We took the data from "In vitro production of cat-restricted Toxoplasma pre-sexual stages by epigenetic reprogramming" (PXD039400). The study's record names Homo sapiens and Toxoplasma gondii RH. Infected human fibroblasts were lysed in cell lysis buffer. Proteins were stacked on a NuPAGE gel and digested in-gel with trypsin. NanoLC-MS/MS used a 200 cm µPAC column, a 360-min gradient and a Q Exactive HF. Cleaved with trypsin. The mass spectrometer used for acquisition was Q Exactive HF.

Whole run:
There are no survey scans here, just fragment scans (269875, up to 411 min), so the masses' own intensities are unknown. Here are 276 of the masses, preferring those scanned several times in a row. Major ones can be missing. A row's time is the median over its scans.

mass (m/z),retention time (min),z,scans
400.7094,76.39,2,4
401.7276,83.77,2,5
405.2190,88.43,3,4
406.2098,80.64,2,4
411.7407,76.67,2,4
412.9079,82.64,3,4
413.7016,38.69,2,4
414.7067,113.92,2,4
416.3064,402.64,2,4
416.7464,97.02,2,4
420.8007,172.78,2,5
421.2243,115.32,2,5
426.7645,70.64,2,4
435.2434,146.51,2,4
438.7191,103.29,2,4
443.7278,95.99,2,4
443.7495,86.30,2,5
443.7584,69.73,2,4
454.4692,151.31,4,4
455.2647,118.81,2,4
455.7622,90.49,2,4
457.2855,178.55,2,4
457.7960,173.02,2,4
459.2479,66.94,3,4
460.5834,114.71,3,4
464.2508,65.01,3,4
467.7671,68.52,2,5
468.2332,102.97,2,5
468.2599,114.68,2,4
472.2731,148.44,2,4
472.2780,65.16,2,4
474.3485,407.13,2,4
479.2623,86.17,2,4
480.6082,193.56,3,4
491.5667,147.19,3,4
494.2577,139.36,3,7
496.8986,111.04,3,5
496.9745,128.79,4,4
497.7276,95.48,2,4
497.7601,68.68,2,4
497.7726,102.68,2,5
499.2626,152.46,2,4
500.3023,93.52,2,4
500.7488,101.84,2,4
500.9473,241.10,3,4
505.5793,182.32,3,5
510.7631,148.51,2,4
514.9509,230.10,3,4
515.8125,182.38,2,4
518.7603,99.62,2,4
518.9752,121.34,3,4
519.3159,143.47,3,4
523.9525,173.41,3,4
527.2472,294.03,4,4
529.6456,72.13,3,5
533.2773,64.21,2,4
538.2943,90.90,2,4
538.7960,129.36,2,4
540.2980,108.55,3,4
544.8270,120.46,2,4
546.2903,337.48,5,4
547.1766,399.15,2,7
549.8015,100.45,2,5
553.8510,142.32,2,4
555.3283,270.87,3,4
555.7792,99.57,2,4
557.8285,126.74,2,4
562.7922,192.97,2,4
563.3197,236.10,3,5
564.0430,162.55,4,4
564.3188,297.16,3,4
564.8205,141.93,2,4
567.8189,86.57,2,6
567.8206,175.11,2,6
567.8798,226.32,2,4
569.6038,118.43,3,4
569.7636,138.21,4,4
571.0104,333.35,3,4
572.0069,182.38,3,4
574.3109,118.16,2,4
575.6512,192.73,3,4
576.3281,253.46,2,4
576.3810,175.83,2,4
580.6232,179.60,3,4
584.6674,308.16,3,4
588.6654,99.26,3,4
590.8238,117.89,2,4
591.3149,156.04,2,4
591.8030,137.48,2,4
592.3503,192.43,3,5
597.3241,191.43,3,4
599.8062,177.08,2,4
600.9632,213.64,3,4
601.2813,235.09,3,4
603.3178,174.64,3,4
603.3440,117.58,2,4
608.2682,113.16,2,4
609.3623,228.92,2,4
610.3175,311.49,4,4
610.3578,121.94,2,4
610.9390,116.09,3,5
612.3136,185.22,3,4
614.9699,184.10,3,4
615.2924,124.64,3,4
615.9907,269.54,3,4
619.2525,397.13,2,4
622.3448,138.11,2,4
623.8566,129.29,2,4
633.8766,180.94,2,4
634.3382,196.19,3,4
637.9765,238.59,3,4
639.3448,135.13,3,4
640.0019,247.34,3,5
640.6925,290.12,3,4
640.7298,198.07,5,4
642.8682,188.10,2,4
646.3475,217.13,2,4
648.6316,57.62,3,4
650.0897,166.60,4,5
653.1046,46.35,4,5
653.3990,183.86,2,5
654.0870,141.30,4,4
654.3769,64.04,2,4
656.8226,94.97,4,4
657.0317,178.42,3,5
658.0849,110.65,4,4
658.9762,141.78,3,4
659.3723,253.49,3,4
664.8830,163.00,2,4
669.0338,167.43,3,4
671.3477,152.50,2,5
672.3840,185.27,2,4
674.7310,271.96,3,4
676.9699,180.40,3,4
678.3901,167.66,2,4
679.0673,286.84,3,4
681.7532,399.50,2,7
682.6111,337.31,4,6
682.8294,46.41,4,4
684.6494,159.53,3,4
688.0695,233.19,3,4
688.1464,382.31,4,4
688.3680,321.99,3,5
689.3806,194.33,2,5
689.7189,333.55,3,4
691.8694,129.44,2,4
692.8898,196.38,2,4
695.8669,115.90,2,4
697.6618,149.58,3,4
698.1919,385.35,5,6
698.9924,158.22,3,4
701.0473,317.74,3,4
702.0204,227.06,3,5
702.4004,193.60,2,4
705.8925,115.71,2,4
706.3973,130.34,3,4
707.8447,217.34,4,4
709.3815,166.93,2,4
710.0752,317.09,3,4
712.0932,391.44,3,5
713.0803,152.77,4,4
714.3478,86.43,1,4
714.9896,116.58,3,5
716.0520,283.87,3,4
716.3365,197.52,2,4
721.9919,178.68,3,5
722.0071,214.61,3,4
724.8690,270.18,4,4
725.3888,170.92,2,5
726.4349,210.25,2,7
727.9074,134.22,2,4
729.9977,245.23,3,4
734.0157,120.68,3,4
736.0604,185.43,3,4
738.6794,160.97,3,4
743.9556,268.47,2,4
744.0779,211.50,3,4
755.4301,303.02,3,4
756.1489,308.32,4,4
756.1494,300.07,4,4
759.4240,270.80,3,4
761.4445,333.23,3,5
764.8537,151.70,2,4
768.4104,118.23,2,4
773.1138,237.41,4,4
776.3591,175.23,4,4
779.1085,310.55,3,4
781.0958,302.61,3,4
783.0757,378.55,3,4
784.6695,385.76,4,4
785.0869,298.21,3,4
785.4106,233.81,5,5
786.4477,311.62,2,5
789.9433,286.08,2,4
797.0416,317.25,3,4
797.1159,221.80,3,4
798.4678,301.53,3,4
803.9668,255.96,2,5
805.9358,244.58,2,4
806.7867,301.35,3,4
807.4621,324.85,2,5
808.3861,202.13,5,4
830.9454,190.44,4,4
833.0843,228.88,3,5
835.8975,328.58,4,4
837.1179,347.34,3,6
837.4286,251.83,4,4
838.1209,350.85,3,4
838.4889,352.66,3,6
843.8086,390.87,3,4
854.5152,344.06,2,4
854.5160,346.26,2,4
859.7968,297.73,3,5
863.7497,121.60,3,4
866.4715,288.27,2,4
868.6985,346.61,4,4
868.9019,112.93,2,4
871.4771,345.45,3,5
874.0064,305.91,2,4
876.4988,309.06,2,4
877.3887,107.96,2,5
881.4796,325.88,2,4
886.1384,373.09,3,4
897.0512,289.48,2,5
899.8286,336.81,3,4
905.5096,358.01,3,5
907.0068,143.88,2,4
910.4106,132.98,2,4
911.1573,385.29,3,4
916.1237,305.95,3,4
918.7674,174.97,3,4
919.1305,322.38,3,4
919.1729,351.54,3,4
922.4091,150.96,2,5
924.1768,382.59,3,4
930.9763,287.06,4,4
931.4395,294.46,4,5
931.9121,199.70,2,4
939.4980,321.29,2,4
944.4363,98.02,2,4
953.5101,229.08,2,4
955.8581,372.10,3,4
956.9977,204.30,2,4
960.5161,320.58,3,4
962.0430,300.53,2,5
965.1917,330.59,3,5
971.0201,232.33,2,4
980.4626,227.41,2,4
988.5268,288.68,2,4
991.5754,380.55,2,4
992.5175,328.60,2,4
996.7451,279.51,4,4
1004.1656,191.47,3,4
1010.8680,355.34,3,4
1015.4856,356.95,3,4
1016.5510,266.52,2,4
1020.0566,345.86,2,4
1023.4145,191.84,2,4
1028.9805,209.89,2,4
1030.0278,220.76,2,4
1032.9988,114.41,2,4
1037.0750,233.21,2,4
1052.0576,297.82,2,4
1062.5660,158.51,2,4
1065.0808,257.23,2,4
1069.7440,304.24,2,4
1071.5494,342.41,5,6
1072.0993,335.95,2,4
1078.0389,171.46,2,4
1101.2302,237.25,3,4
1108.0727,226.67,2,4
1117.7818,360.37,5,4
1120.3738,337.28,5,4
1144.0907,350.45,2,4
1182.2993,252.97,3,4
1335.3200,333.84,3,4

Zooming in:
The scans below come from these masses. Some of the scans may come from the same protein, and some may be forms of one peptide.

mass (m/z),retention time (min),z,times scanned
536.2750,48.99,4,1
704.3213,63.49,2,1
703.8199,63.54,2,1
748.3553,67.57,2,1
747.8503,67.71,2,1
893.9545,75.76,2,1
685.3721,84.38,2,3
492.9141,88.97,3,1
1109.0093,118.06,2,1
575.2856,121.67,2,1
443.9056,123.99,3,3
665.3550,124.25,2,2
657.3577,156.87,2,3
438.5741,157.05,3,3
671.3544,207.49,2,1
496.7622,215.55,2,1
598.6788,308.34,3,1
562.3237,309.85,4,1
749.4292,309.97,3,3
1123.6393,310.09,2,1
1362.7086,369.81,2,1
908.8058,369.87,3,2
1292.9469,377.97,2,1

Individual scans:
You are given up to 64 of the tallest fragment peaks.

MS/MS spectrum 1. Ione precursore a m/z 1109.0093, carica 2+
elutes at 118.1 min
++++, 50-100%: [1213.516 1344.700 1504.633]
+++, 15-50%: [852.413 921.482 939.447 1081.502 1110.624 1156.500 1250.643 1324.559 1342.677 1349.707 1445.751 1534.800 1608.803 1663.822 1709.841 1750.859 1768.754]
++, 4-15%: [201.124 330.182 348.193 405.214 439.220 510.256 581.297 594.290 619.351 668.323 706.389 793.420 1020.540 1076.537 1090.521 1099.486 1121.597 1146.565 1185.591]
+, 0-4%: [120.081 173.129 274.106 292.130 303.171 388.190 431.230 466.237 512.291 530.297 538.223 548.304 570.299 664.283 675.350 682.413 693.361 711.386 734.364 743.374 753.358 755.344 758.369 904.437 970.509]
Candidates, best first: no peptide assigned

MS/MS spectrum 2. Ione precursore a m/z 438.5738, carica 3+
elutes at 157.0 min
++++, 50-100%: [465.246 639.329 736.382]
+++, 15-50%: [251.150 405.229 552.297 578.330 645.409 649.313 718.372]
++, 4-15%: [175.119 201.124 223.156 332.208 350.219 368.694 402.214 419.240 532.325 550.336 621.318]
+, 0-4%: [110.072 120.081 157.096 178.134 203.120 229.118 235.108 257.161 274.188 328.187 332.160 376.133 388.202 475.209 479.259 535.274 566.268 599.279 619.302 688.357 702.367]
Candidates, best first:
#1 HIVDIPSFMVR, very high
Fragment ions: y1 175.12 | y2 274.19 | y3 405.23 | y3(2+) 203.12 | y4 552.30 | y5 639.33 | y6 736.38 | y6(2+) 368.69 | b2 251.15 | b3 350.22 | b4 465.25 | b5 578.33 | y2-17 257.16 | y3-17 388.20 | y4-17 535.27 | y5-18 621.32 | y6-18 718.37 | b3-18 332.21 | a2 223.16 | a5 550.34 | DI-28 internal 201.12 | DI internal 229.12 | SF internal 235.11 | IVD internal 328.19 | PSF internal 332.16 | Imm-H 110.07 | Imm-F 120.08

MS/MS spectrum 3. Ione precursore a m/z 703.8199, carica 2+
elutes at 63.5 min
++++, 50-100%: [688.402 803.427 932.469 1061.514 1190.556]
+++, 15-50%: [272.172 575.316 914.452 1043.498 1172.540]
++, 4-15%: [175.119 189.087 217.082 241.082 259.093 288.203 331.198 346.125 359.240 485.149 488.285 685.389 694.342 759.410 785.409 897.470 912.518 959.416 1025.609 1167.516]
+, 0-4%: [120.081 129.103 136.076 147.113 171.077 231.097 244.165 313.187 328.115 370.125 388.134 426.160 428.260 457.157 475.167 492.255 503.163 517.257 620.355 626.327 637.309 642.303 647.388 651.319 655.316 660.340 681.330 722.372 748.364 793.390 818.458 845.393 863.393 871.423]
Candidates, best first:
#1 SEEEEDLSEAIR, very high
Fragment ions: y1 175.12 | y2 288.20 | y3 359.24 | y4 488.29 | y5 575.32 | y6 688.40 | y7 803.43 | y8 932.47 | y9 1061.51 | y10 1190.56 | b2 217.08 | b3 346.13 | b4 475.17 | y7-18 785.41 | y8-18 914.45 | y9-18 1043.50 | y10-18 1172.54 | b3-18 328.12 | b4-18 457.16 | a2 189.09 | EE-28 internal 231.10 | EE-18 internal 241.08 | EE internal 259.09 | EEE-18 internal 370.13 | EEE internal 388.13 | EEED internal 503.16

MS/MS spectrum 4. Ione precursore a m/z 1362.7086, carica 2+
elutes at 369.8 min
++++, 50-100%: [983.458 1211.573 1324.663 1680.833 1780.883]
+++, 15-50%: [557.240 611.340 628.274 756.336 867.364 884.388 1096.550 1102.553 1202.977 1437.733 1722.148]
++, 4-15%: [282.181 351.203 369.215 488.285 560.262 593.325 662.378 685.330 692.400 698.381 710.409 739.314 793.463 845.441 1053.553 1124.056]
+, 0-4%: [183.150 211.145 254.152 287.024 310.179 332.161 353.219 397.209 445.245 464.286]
Candidates, best first:
#1 AYPLASLEVTNQILDIVQQAC(cam)SYK, very high
Fragment ions: y2 310.18 | y3 397.21 | y4 557.24 | y5 628.27 | y6 756.34 | y7 884.39 | y8 983.46 | y9 1096.55 | y10 1211.57 | y11 1324.66 | y12 1437.73 | y15 1780.88 | b3 332.16 | b4 445.25 | b8 845.44 | y6-17 739.31 | y7-17 867.36 | b7-18 698.38 | PL-28 internal 183.15 | PL internal 211.15 | PLA internal 282.18 | PLAS internal 369.22 | PLASLE internal 611.34

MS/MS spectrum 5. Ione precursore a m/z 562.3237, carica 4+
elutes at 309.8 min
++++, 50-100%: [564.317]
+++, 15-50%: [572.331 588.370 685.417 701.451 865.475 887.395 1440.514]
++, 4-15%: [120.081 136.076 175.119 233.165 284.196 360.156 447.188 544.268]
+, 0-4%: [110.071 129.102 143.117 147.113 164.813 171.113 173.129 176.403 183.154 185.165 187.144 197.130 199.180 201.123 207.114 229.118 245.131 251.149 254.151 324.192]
Candidates, best first:
#1 LGLLGESEQKLDYVLGLTVAK, high
Fragment ions: y1 147.11 | y6 588.37 | y7 701.45 | b2 171.11 | b3 284.20 | y1-18 129.10 | y2-17 201.12 | a2 143.12 | Imm-Y 136.08

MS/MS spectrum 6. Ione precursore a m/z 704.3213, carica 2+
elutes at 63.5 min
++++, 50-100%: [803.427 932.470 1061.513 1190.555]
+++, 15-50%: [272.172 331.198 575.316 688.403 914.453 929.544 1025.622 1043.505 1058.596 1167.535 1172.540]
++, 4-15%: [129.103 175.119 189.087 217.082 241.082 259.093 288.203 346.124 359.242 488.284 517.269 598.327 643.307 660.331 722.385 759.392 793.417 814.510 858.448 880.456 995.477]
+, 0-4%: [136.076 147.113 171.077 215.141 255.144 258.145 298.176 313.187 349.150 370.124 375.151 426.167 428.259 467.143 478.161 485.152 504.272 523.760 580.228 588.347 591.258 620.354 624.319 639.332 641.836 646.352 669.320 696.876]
Candidates, best first:
#1 SEEEEDLSEAIR selected as M+1, very high
Fragment ions: y1 175.12 | y2 288.20 | y3 359.24 | y4 488.28 | y5 575.32 | y6 688.40 | y7 803.43 | y8 932.47 | y9 1061.51 | y10 1190.56 | b2 217.08 | b3 346.12 | y8-18 914.45 | y9-18 1043.51 | y10-18 1172.54 | a2 189.09 | EE-18 internal 241.08 | EE internal 259.09

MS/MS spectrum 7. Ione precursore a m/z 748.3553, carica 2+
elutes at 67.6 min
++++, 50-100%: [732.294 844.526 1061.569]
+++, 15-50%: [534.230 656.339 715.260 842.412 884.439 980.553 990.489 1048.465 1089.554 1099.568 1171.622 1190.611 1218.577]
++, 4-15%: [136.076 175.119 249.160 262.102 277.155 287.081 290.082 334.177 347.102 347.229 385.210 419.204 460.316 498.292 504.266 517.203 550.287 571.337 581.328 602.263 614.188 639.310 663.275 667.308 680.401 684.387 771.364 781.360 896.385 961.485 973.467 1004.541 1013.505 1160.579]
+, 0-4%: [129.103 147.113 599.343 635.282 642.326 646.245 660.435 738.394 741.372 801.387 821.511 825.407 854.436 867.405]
Candidates, best first:
#1 GSC(cam)EGC(cam)PSSLITVK selected as M+1, very high
Fragment ions: y1 147.11 | y3 347.23 | y4 460.32 | y6 660.44 | y8 844.53 | y9 1004.54 | y10 1061.57 | y11 1190.61 | y1-18 129.10 | y12-17(2+) 667.31 | b3-18 287.08 | C(cam)EG internal 347.10 | PSSL internal 385.21 | PSSLI internal 498.29 | PSSLIT internal 599.34

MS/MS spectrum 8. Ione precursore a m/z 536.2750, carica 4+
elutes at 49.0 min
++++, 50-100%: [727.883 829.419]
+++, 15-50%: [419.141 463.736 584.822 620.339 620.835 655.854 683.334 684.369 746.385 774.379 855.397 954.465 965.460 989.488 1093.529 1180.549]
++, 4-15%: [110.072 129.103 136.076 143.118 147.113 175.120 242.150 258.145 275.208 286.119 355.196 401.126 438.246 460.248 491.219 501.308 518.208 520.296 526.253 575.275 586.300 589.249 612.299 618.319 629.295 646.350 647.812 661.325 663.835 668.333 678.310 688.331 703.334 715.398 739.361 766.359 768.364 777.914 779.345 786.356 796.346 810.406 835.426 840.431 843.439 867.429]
Candidates, best first:
#1 AVSSEDVSGAAEGRPEVPEKK, very high
Fragment ions: y1 147.11 | y2 275.21 | y4 501.31 | y9(2+) 520.30 | y10(2+) 584.82 | y11(2+) 620.34 | y12(2+) 655.85 | y13(2+) 684.37 | y14(2+) 727.88 | b3 258.15 | b6 589.25 | y1-18 129.10 | y4-18(2+) 242.15 | b20-18(2+) 989.49 | a2 143.12 | PEK internal 355.20 | SSED internal 419.14 | y11(2+) iso1 620.84

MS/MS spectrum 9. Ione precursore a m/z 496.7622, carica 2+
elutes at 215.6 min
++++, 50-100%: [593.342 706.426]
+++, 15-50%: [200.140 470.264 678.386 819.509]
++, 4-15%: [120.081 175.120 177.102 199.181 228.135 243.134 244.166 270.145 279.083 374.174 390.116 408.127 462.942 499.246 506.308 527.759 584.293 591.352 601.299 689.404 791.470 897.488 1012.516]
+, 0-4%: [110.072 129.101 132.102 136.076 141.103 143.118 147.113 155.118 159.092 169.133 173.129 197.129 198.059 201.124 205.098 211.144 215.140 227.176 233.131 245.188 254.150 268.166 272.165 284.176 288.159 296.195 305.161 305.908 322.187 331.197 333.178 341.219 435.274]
Candidates, best first:
#1 NIIEMM(ox)LI, high
#2 NIIEM(ox)MLI, very low
These differ only in where the modification sits.
Fragment ions, assuming the first: y1 132.10 | y2 245.19 | b2 228.14 | b3 341.22 | b4 470.26 | b5 601.30 | y2-18 227.18 | a2 200.14
Likely also present: SSLISALFR, 2+, precursor 497.29. Ions: y1 175.12 | b3 288.16 | y2 322.19 | y3 435.27 | y4 506.31 | y5 593.34 | y6 706.43 | y7 819.51

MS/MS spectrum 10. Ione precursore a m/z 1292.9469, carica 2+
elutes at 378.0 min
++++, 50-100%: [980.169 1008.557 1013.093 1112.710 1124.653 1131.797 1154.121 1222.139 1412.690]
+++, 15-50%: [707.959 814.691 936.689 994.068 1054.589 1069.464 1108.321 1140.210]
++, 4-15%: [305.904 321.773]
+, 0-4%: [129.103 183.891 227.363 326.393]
Candidates, best first: none found

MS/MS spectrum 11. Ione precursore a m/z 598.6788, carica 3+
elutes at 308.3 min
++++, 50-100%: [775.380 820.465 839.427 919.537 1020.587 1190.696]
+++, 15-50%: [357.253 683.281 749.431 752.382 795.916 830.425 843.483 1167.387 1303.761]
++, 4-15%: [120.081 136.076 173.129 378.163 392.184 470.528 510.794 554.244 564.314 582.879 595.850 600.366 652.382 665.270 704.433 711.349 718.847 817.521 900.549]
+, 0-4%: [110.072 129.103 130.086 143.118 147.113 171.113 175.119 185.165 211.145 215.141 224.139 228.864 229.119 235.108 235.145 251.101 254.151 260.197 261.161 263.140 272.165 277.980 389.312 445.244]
Candidates, best first:
#1 LDYVLGLTVAK(cam)FLER, moderate
Fragment ions: y1 175.12 | y4 564.31 | y5 749.43 | y6 820.47 | y7 919.54 | y8 1020.59 | y8(2+) 510.79 | y10 1190.70 | y10(2+) 595.85 | y11 1303.76 | y11(2+) 652.38 | b2 229.12 | b3 392.18 | LG-28 internal 143.12 | LG internal 171.11 | LT internal 215.14 | YV-28 internal 235.15 | FL internal 261.16 | YV internal 263.14 | Imm-F 120.08 | Imm-Y 136.08

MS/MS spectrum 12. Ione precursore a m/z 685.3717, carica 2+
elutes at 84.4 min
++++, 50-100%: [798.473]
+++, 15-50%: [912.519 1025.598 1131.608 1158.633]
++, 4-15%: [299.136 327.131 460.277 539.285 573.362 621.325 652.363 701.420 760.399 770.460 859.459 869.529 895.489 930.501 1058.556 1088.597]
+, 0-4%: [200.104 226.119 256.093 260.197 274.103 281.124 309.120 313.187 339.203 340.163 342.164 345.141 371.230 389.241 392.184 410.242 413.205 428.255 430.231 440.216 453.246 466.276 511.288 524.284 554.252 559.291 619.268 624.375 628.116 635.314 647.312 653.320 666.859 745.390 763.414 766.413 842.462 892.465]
Candidates, best first:
#1 EGSALNPQIAELK, very high
Fragment ions: y2 260.20 | y3 389.24 | y4 460.28 | y5 573.36 | y6 701.42 | y7 798.47 | y8 912.52 | y9 1025.60 | b3 274.10 | b4 345.14 | y3-18 371.23 | y8-17 895.49 | b3-18 256.09 | b4-18 327.13 | b5-18 440.22 | b6-18 554.25 | PQ internal 226.12 | QIA internal 313.19 | PQI internal 339.20 | NPQ internal 340.16 | PQIA internal 410.24 | LNPQ internal 453.25 | PQIAE internal 539.29 | PQIAEL internal 652.36

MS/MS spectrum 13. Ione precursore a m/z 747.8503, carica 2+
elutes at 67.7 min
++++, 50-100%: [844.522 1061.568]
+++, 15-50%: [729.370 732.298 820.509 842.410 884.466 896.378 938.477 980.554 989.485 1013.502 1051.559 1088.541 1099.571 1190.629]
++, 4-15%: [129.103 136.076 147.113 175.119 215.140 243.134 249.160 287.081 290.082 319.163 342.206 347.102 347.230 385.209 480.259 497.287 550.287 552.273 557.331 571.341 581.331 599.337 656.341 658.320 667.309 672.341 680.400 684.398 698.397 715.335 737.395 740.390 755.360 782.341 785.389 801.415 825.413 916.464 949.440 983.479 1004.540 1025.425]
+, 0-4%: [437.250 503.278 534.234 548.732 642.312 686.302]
Candidates, best first:
#1 GSC(cam)EGC(cam)PSSLITVK, high
Fragment ions: y1 147.11 | y3 347.23 | y8 844.52 | y9 1004.54 | y10 1061.57 | y11 1190.63 | y1-18 129.10 | y12-17(2+) 667.31 | b3-18 287.08 | C(cam)EG internal 347.10 | PSSL internal 385.21

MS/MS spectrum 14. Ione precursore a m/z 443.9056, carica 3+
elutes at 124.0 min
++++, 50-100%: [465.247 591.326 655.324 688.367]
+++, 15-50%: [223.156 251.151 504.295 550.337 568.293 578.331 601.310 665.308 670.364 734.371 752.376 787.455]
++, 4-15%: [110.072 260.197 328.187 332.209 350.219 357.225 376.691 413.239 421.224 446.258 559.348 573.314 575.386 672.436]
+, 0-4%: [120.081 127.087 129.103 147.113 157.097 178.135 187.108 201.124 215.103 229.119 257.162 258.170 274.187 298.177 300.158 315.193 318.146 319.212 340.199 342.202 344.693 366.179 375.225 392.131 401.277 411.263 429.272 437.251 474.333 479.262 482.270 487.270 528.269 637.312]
Against scan 2, this peptide measures about 16.00 Da heavier. Recurring here: that scan's b2, b3, b4, b5 and y2. Moved by the same mass, divided by the ion's charge: that scan's y3 to 421.22, y4 to 568.29, y5 to 655.32, y6 to 752.38, y6(2+) to 376.69.
Candidates, best first:
#1 HIVDIPSFM(ox)VR, very high
Fragment ions: y2 274.19 | y3 421.22 | y4 568.29 | y5 655.32 | y6 752.38 | y6(2+) 376.69 | b2 251.15 | b3 350.22 | b4 465.25 | b5 578.33 | y2-17 257.16 | y3-64 357.23 | y4-64 504.30 | y5-64 591.33 | y5-18 637.31 | y6-18 734.37 | y6-64(2+) 344.69 | b3-18 332.21 | a2 223.16 | a4 437.25 | a5 550.34 | VD-28 internal 187.11 | DI-28 internal 201.12 | VD internal 215.10 | DI internal 229.12 | IPS internal 298.18 | IVD internal 328.19 | Imm-H 110.07 | Imm-F 120.08

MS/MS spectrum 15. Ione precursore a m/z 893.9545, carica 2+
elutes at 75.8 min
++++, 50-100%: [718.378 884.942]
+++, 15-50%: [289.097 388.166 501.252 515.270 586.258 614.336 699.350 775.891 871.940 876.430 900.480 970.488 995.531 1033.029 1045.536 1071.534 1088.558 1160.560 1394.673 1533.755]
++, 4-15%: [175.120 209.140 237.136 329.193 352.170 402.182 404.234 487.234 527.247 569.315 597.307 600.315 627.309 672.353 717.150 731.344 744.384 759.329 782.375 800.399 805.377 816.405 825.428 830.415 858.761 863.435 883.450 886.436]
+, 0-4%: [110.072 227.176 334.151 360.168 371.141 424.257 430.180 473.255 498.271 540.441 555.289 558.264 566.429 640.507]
Candidates, best first:
#1 HVDYAITSPFGGGRPGR, very high
Fragment ions: y1 175.12 | y3 329.19 | y9 900.48 | y11 1088.56 | y14(2+) 718.38 | y15(2+) 775.89 | y16(2+) 825.43 | b2 237.14 | b5 586.26 | b6 699.35 | b7 800.40 | y9-17 883.45 | y10-17 970.49 | y11-17 1071.53 | y15-17 1533.76 | b3-18 334.15 | b7-18 782.38 | a2 209.14 | p-18(2+) 884.94 | Imm-H 110.07

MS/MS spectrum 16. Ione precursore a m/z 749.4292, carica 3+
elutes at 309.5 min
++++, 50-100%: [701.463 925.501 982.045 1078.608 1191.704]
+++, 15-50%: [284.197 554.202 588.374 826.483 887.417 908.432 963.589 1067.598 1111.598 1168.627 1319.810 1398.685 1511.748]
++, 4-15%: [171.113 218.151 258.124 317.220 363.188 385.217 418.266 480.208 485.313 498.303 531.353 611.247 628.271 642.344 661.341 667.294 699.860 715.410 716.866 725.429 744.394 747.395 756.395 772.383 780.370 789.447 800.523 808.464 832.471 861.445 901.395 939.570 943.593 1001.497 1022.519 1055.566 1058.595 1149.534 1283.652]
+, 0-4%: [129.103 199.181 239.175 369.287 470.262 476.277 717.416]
Same neutral mass as scan 5, at another charge and at about the same time. Recurring here: that scan's b2, b3, y6 and y7.
Candidates, best first:
#1 LGLLGESEQKLDYVLGLTVAK, very high
Fragment ions: y2 218.15 | y3 317.22 | y4 418.27 | y5 531.35 | y6 588.37 | y7 701.46 | y8 800.52 | y9 963.59 | y10 1078.61 | y11 1191.70 | y12 1319.81 | y15(2+) 832.47 | y17(2+) 925.50 | y18(2+) 982.05 | b2 171.11 | b3 284.20 | b10 1055.57 | b12(2+) 642.34 | y1-18 129.10 | y20-17(2+) 1058.60

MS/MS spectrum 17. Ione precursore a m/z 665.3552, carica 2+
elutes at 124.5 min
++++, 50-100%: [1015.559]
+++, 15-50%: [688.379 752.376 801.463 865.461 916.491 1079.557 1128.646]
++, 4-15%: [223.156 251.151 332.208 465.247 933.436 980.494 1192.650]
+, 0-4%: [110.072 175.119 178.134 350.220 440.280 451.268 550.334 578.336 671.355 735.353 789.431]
The same neutral mass as scan 14, in a different charge state. The peaks in common include scan 14's b2, b3, b4, b5 and y6.
Candidates, best first:
#1 HIVDIPSFM(ox)VR, very high
Fragment ions: y1 175.12 | y6 752.38 | y7 865.46 | y8 980.49 | y9 1079.56 | y10 1192.65 | b2 251.15 | b3 350.22 | b4 465.25 | b5 578.34 | y6-64 688.38 | y6-17 735.35 | y7-64 801.46 | y8-64 916.49 | y9-64 1015.56 | y10-64 1128.65 | b3-18 332.21 | a2 223.16 | a5 550.33 | Imm-H 110.07

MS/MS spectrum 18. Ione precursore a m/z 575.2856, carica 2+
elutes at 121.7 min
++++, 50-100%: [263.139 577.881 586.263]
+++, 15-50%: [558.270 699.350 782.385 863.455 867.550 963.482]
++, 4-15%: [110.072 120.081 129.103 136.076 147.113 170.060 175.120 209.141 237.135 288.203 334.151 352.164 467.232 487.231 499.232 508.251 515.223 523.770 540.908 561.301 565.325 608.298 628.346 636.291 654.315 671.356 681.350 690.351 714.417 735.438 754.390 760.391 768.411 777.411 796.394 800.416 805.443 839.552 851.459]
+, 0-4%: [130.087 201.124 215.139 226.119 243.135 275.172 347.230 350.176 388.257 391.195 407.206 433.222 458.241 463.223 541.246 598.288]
Against scan 15, this peptide measures about 637.34 Da lighter. Recurring here: that scan's b2, b5 and b6. Shifted by that mass: that scan's y9 to 263.14 (y2 here).
Candidates, best first:
#1 HVDYAITSPF, very high
Fragment ions: y2 263.14 | y3 350.18 | b2 237.14 | b3 352.16 | b4 515.22 | b5 586.26 | b6 699.35 | b3-18 334.15 | b7-18 782.39 | a2 209.14 | a4 487.23 | a5 558.27 | a6 671.36 | DYAI internal 463.22 | Imm-H 110.07 | Imm-F 120.08 | Imm-Y 136.08

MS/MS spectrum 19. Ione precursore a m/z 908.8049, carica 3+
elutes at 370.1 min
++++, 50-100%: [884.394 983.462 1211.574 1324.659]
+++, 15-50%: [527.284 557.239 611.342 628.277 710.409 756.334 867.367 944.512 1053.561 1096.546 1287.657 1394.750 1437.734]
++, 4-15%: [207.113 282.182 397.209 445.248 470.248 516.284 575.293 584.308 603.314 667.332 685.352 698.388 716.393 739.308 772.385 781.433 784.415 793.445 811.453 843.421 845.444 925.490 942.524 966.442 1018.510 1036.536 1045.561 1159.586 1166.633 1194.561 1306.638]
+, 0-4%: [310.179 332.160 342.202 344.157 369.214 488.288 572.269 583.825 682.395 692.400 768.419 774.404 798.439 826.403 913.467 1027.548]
Same neutral mass as scan 4, in a different charge state and at about the same time. The peaks in common include that scan's y5, y6, y7, y8, y9, y10, y11 and y12.
Candidates, best first:
#1 AYPLASLEVTNQILDIVQQAC(cam)SYK, very high
Fragment ions: y2 310.18 | y3 397.21 | y4 557.24 | y5 628.28 | y6 756.33 | y7 884.39 | y8 983.46 | y9 1096.55 | y10 1211.57 | y11 1324.66 | y12 1437.73 | b3 332.16 | b4 445.25 | b5 516.28 | b6 603.31 | b7 716.39 | b8 845.44 | b9 944.51 | b10 1045.56 | b11 1159.59 | b12 1287.66 | y6-17 739.31 | y7-17 867.37 | y8-17 966.44 | y10-17 1194.56 | y11-18 1306.64 | y13-18(2+) 774.40 | b7-18 698.39 | b10-18 1027.55 | a2 207.11 | a5 488.29 | PLA internal 282.18 | LEV internal 342.20 | TNQ internal 344.16 | PLAS internal 369.21 | PLASLE internal 611.34

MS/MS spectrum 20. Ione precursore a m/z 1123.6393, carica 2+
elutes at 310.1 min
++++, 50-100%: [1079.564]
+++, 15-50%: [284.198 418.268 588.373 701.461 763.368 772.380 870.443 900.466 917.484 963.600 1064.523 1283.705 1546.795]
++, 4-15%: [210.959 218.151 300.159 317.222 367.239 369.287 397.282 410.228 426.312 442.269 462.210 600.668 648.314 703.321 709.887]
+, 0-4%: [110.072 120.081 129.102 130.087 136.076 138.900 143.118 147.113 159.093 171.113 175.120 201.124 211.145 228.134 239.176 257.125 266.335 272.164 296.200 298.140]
Same neutral mass as scan 5, at another charge and at about the same time. The peaks in common include scan 5's b2, b3, y1, y6 and y7.
Candidates, best first:
#1 LGLLGESEQKLDYVLGLTVAK, very high
Fragment ions: y1 147.11 | y2 218.15 | y3 317.22 | y4 418.27 | y6 588.37 | y7 701.46 | y9 963.60 | b2 171.11 | b3 284.20 | b4 397.28 | b12 1283.71 | y1-18 129.10 | y1-17 130.09 | y2-17 201.12 | a2 143.12 | a4 369.29 | LGE internal 300.16 | Imm-Y 136.08

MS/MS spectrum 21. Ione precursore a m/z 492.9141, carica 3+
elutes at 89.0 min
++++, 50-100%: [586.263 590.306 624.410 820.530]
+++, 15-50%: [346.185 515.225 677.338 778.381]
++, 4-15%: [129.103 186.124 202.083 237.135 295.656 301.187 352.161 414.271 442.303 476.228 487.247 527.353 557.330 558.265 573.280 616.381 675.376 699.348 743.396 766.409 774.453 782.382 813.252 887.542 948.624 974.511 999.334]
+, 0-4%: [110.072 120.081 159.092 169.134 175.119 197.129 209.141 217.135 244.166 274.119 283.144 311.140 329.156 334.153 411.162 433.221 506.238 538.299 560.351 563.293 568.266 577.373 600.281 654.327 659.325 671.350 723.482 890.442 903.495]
Against scan 15, this peptide measures about 310.17 Da lighter. Shared peaks include that scan's b2, b5, b6 and y1. Shifted by that mass, divided by the ion's charge: that scan's y9 to 590.31 (y6 here), y11 to 778.38 (y8 here), y14(2+) to 563.29 (y11(2+) here).
Candidates, best first:
#1 HVDYAITSPFGGGR, very high
Fragment ions: y1 175.12 | y4 346.19 | y6 590.31 | y6(2+) 295.66 | y7 677.34 | y8 778.38 | y11(2+) 563.29 | b2 237.14 | b3 352.16 | b4 515.23 | b5 586.26 | b6 699.35 | y4-17 329.16 | y5-17 476.23 | y6-17 573.28 | y7-18 659.33 | b3-18 334.15 | b7-18 782.38 | a2 209.14 | a5 558.27 | a6 671.35 | Imm-H 110.07 | Imm-F 120.08

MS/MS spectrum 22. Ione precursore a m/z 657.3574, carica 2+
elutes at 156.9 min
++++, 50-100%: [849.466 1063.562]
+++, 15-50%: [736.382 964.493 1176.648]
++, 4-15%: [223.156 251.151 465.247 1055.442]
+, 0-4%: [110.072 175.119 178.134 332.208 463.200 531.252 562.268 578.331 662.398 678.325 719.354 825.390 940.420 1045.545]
Same neutral mass as scan 2, at another charge and at about the same time. Recurring here: scan 2's b2, b4, b5, y1 and y6.
Candidates, best first:
#1 HIVDIPSFMVR, very high
Fragment ions: y1 175.12 | y6 736.38 | y7 849.47 | y8 964.49 | y9 1063.56 | y10 1176.65 | b2 251.15 | b4 465.25 | b5 578.33 | y6-17 719.35 | y9-18 1045.55 | b3-18 332.21 | a2 223.16 | PSFM internal 463.20 | PSFMV internal 562.27 | Imm-H 110.07
Likely also present: AWDDFFPGSDR, 2+, precursor 656.78. Ions: y5 531.25 | y6 678.33 | y7 825.39 | y8 940.42 | y9 1055.44

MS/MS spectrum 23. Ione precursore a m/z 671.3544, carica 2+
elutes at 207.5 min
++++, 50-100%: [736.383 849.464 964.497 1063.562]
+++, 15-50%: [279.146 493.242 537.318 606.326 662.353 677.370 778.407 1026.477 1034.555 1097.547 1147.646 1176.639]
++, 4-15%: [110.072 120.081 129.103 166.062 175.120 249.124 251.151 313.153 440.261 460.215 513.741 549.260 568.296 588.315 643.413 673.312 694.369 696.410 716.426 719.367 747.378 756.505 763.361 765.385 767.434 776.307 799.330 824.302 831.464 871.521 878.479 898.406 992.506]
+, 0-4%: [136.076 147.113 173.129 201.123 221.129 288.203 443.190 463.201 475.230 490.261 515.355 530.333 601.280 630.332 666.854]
Compared with scan 22, this peptide measures about 27.99 Da heavier. The peaks in common include scan 22's y1, y6, y7, y8, y9 and y10. Moved by the same mass: that scan's b2 to 279.15, b4 to 493.24, b5 to 606.33.
Candidates, best first:
#1 (fo)-HIVDIPSFMVR, high
Fragment ions: y1 175.12 | y6 736.38 | y7 849.46 | y8 964.50 | y9 1063.56 | y10 1176.64 | b1 166.06 | b2 279.15 | b4 493.24 | b5 606.33 | y7-18 831.46 | b4-18 475.23 | b5-18 588.32 | a2 251.15 | p-18(2+) 662.35 | PSFM internal 463.20 | Imm-H 110.07 | Imm-F 120.08

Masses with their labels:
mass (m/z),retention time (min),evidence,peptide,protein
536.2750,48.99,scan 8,AVSSEDVSGAAEGRPEVPEKK,NifU family domain-containing protein (A0A7J6K870)
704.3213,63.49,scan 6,SEEEEDLSEAIR selected as M+1,NifU family domain-containing protein (A0A7J6K870)
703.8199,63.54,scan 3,SEEEEDLSEAIR,NifU family domain-containing protein (A0A7J6K870)
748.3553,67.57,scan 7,GSC(cam)EGC(cam)PSSLITVK selected as M+1,NifU family domain-containing protein (A0A7J6K870)
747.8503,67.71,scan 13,GSC(cam)EGC(cam)PSSLITVK,NifU family domain-containing protein (A0A7J6K870)
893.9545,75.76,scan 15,HVDYAITSPFGGGRPGR,"40S ribosomal protein S9, putative (B9PQU8)"
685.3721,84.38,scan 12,EGSALNPQIAELK,H/ACA ribonucleoprotein complex subunit 2 (A0A125YFG9)
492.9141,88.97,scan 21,HVDYAITSPFGGGR,"40S ribosomal protein S9, putative (B9PQU8)"
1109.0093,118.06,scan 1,not assigned,-
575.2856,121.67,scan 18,HVDYAITSPF,"40S ribosomal protein S9, putative (B9PQU8)"
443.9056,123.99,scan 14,HIVDIPSFM(ox)VR,"40S ribosomal protein S9, putative (B9PQU8)"
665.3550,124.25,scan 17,HIVDIPSFM(ox)VR,"40S ribosomal protein S9, putative (B9PQU8)"
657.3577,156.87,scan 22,HIVDIPSFMVR,"40S ribosomal protein S9, putative (B9PQU8)"
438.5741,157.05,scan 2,HIVDIPSFMVR,"40S ribosomal protein S9, putative (B9PQU8)"
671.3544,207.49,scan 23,(fo)-HIVDIPSFMVR,"40S ribosomal protein S9, putative (B9PQU8)"
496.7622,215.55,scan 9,NIIEMM(ox)LI (site uncertain),H/ACA ribonucleoprotein complex subunit 2 (A0A125YFG9)
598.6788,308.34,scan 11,LDYVLGLTVAK(cam)FLER (uncertain),"40S ribosomal protein S9, putative (B9PQU8), if the peptide is right"
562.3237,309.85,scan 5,LGLLGESEQKLDYVLGLTVAK,"40S ribosomal protein S9, putative (B9PQU8)"
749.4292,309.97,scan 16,LGLLGESEQKLDYVLGLTVAK,"40S ribosomal protein S9, putative (B9PQU8)"
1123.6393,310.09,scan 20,LGLLGESEQKLDYVLGLTVAK,"40S ribosomal protein S9, putative (B9PQU8)"
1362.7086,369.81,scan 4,AYPLASLEVTNQILDIVQQAC(cam)SYK,H/ACA ribonucleoprotein complex subunit 2 (A0A125YFG9)
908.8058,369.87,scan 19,AYPLASLEVTNQILDIVQQAC(cam)SYK,H/ACA ribonucleoprotein complex subunit 2 (A0A125YFG9)
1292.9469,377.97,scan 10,not assigned,-

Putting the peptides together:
- Scans 2, 5, 14, 15, 16, 17, 18, 20, 21, 22 and 23: 5 peptides of 40S ribosomal protein S9, putative (BN1205_003310, B9PQU8, Toxoplasma gondii). These scans cover residues 83-103, 139-149 and 155-171 of its 188 residues. Scan 11 may belong here too.
- Scans 3, 6, 7, 8 and 13: 3 peptides of NifU family domain-containing protein (TGRH88_024300, A0A7J6K870, Toxoplasma gondii). These scans cover residues 209-229, 233-244 and 280-293 of its 370 residues.
- Scans 4, 9, 12 and 19: 3 peptides of H/ACA ribonucleoprotein complex subunit 2 (TGVEG_236580, A0A125YFG9, Toxoplasma gondii). These scans cover residues 64-87 and 162-182 of its 182 residues.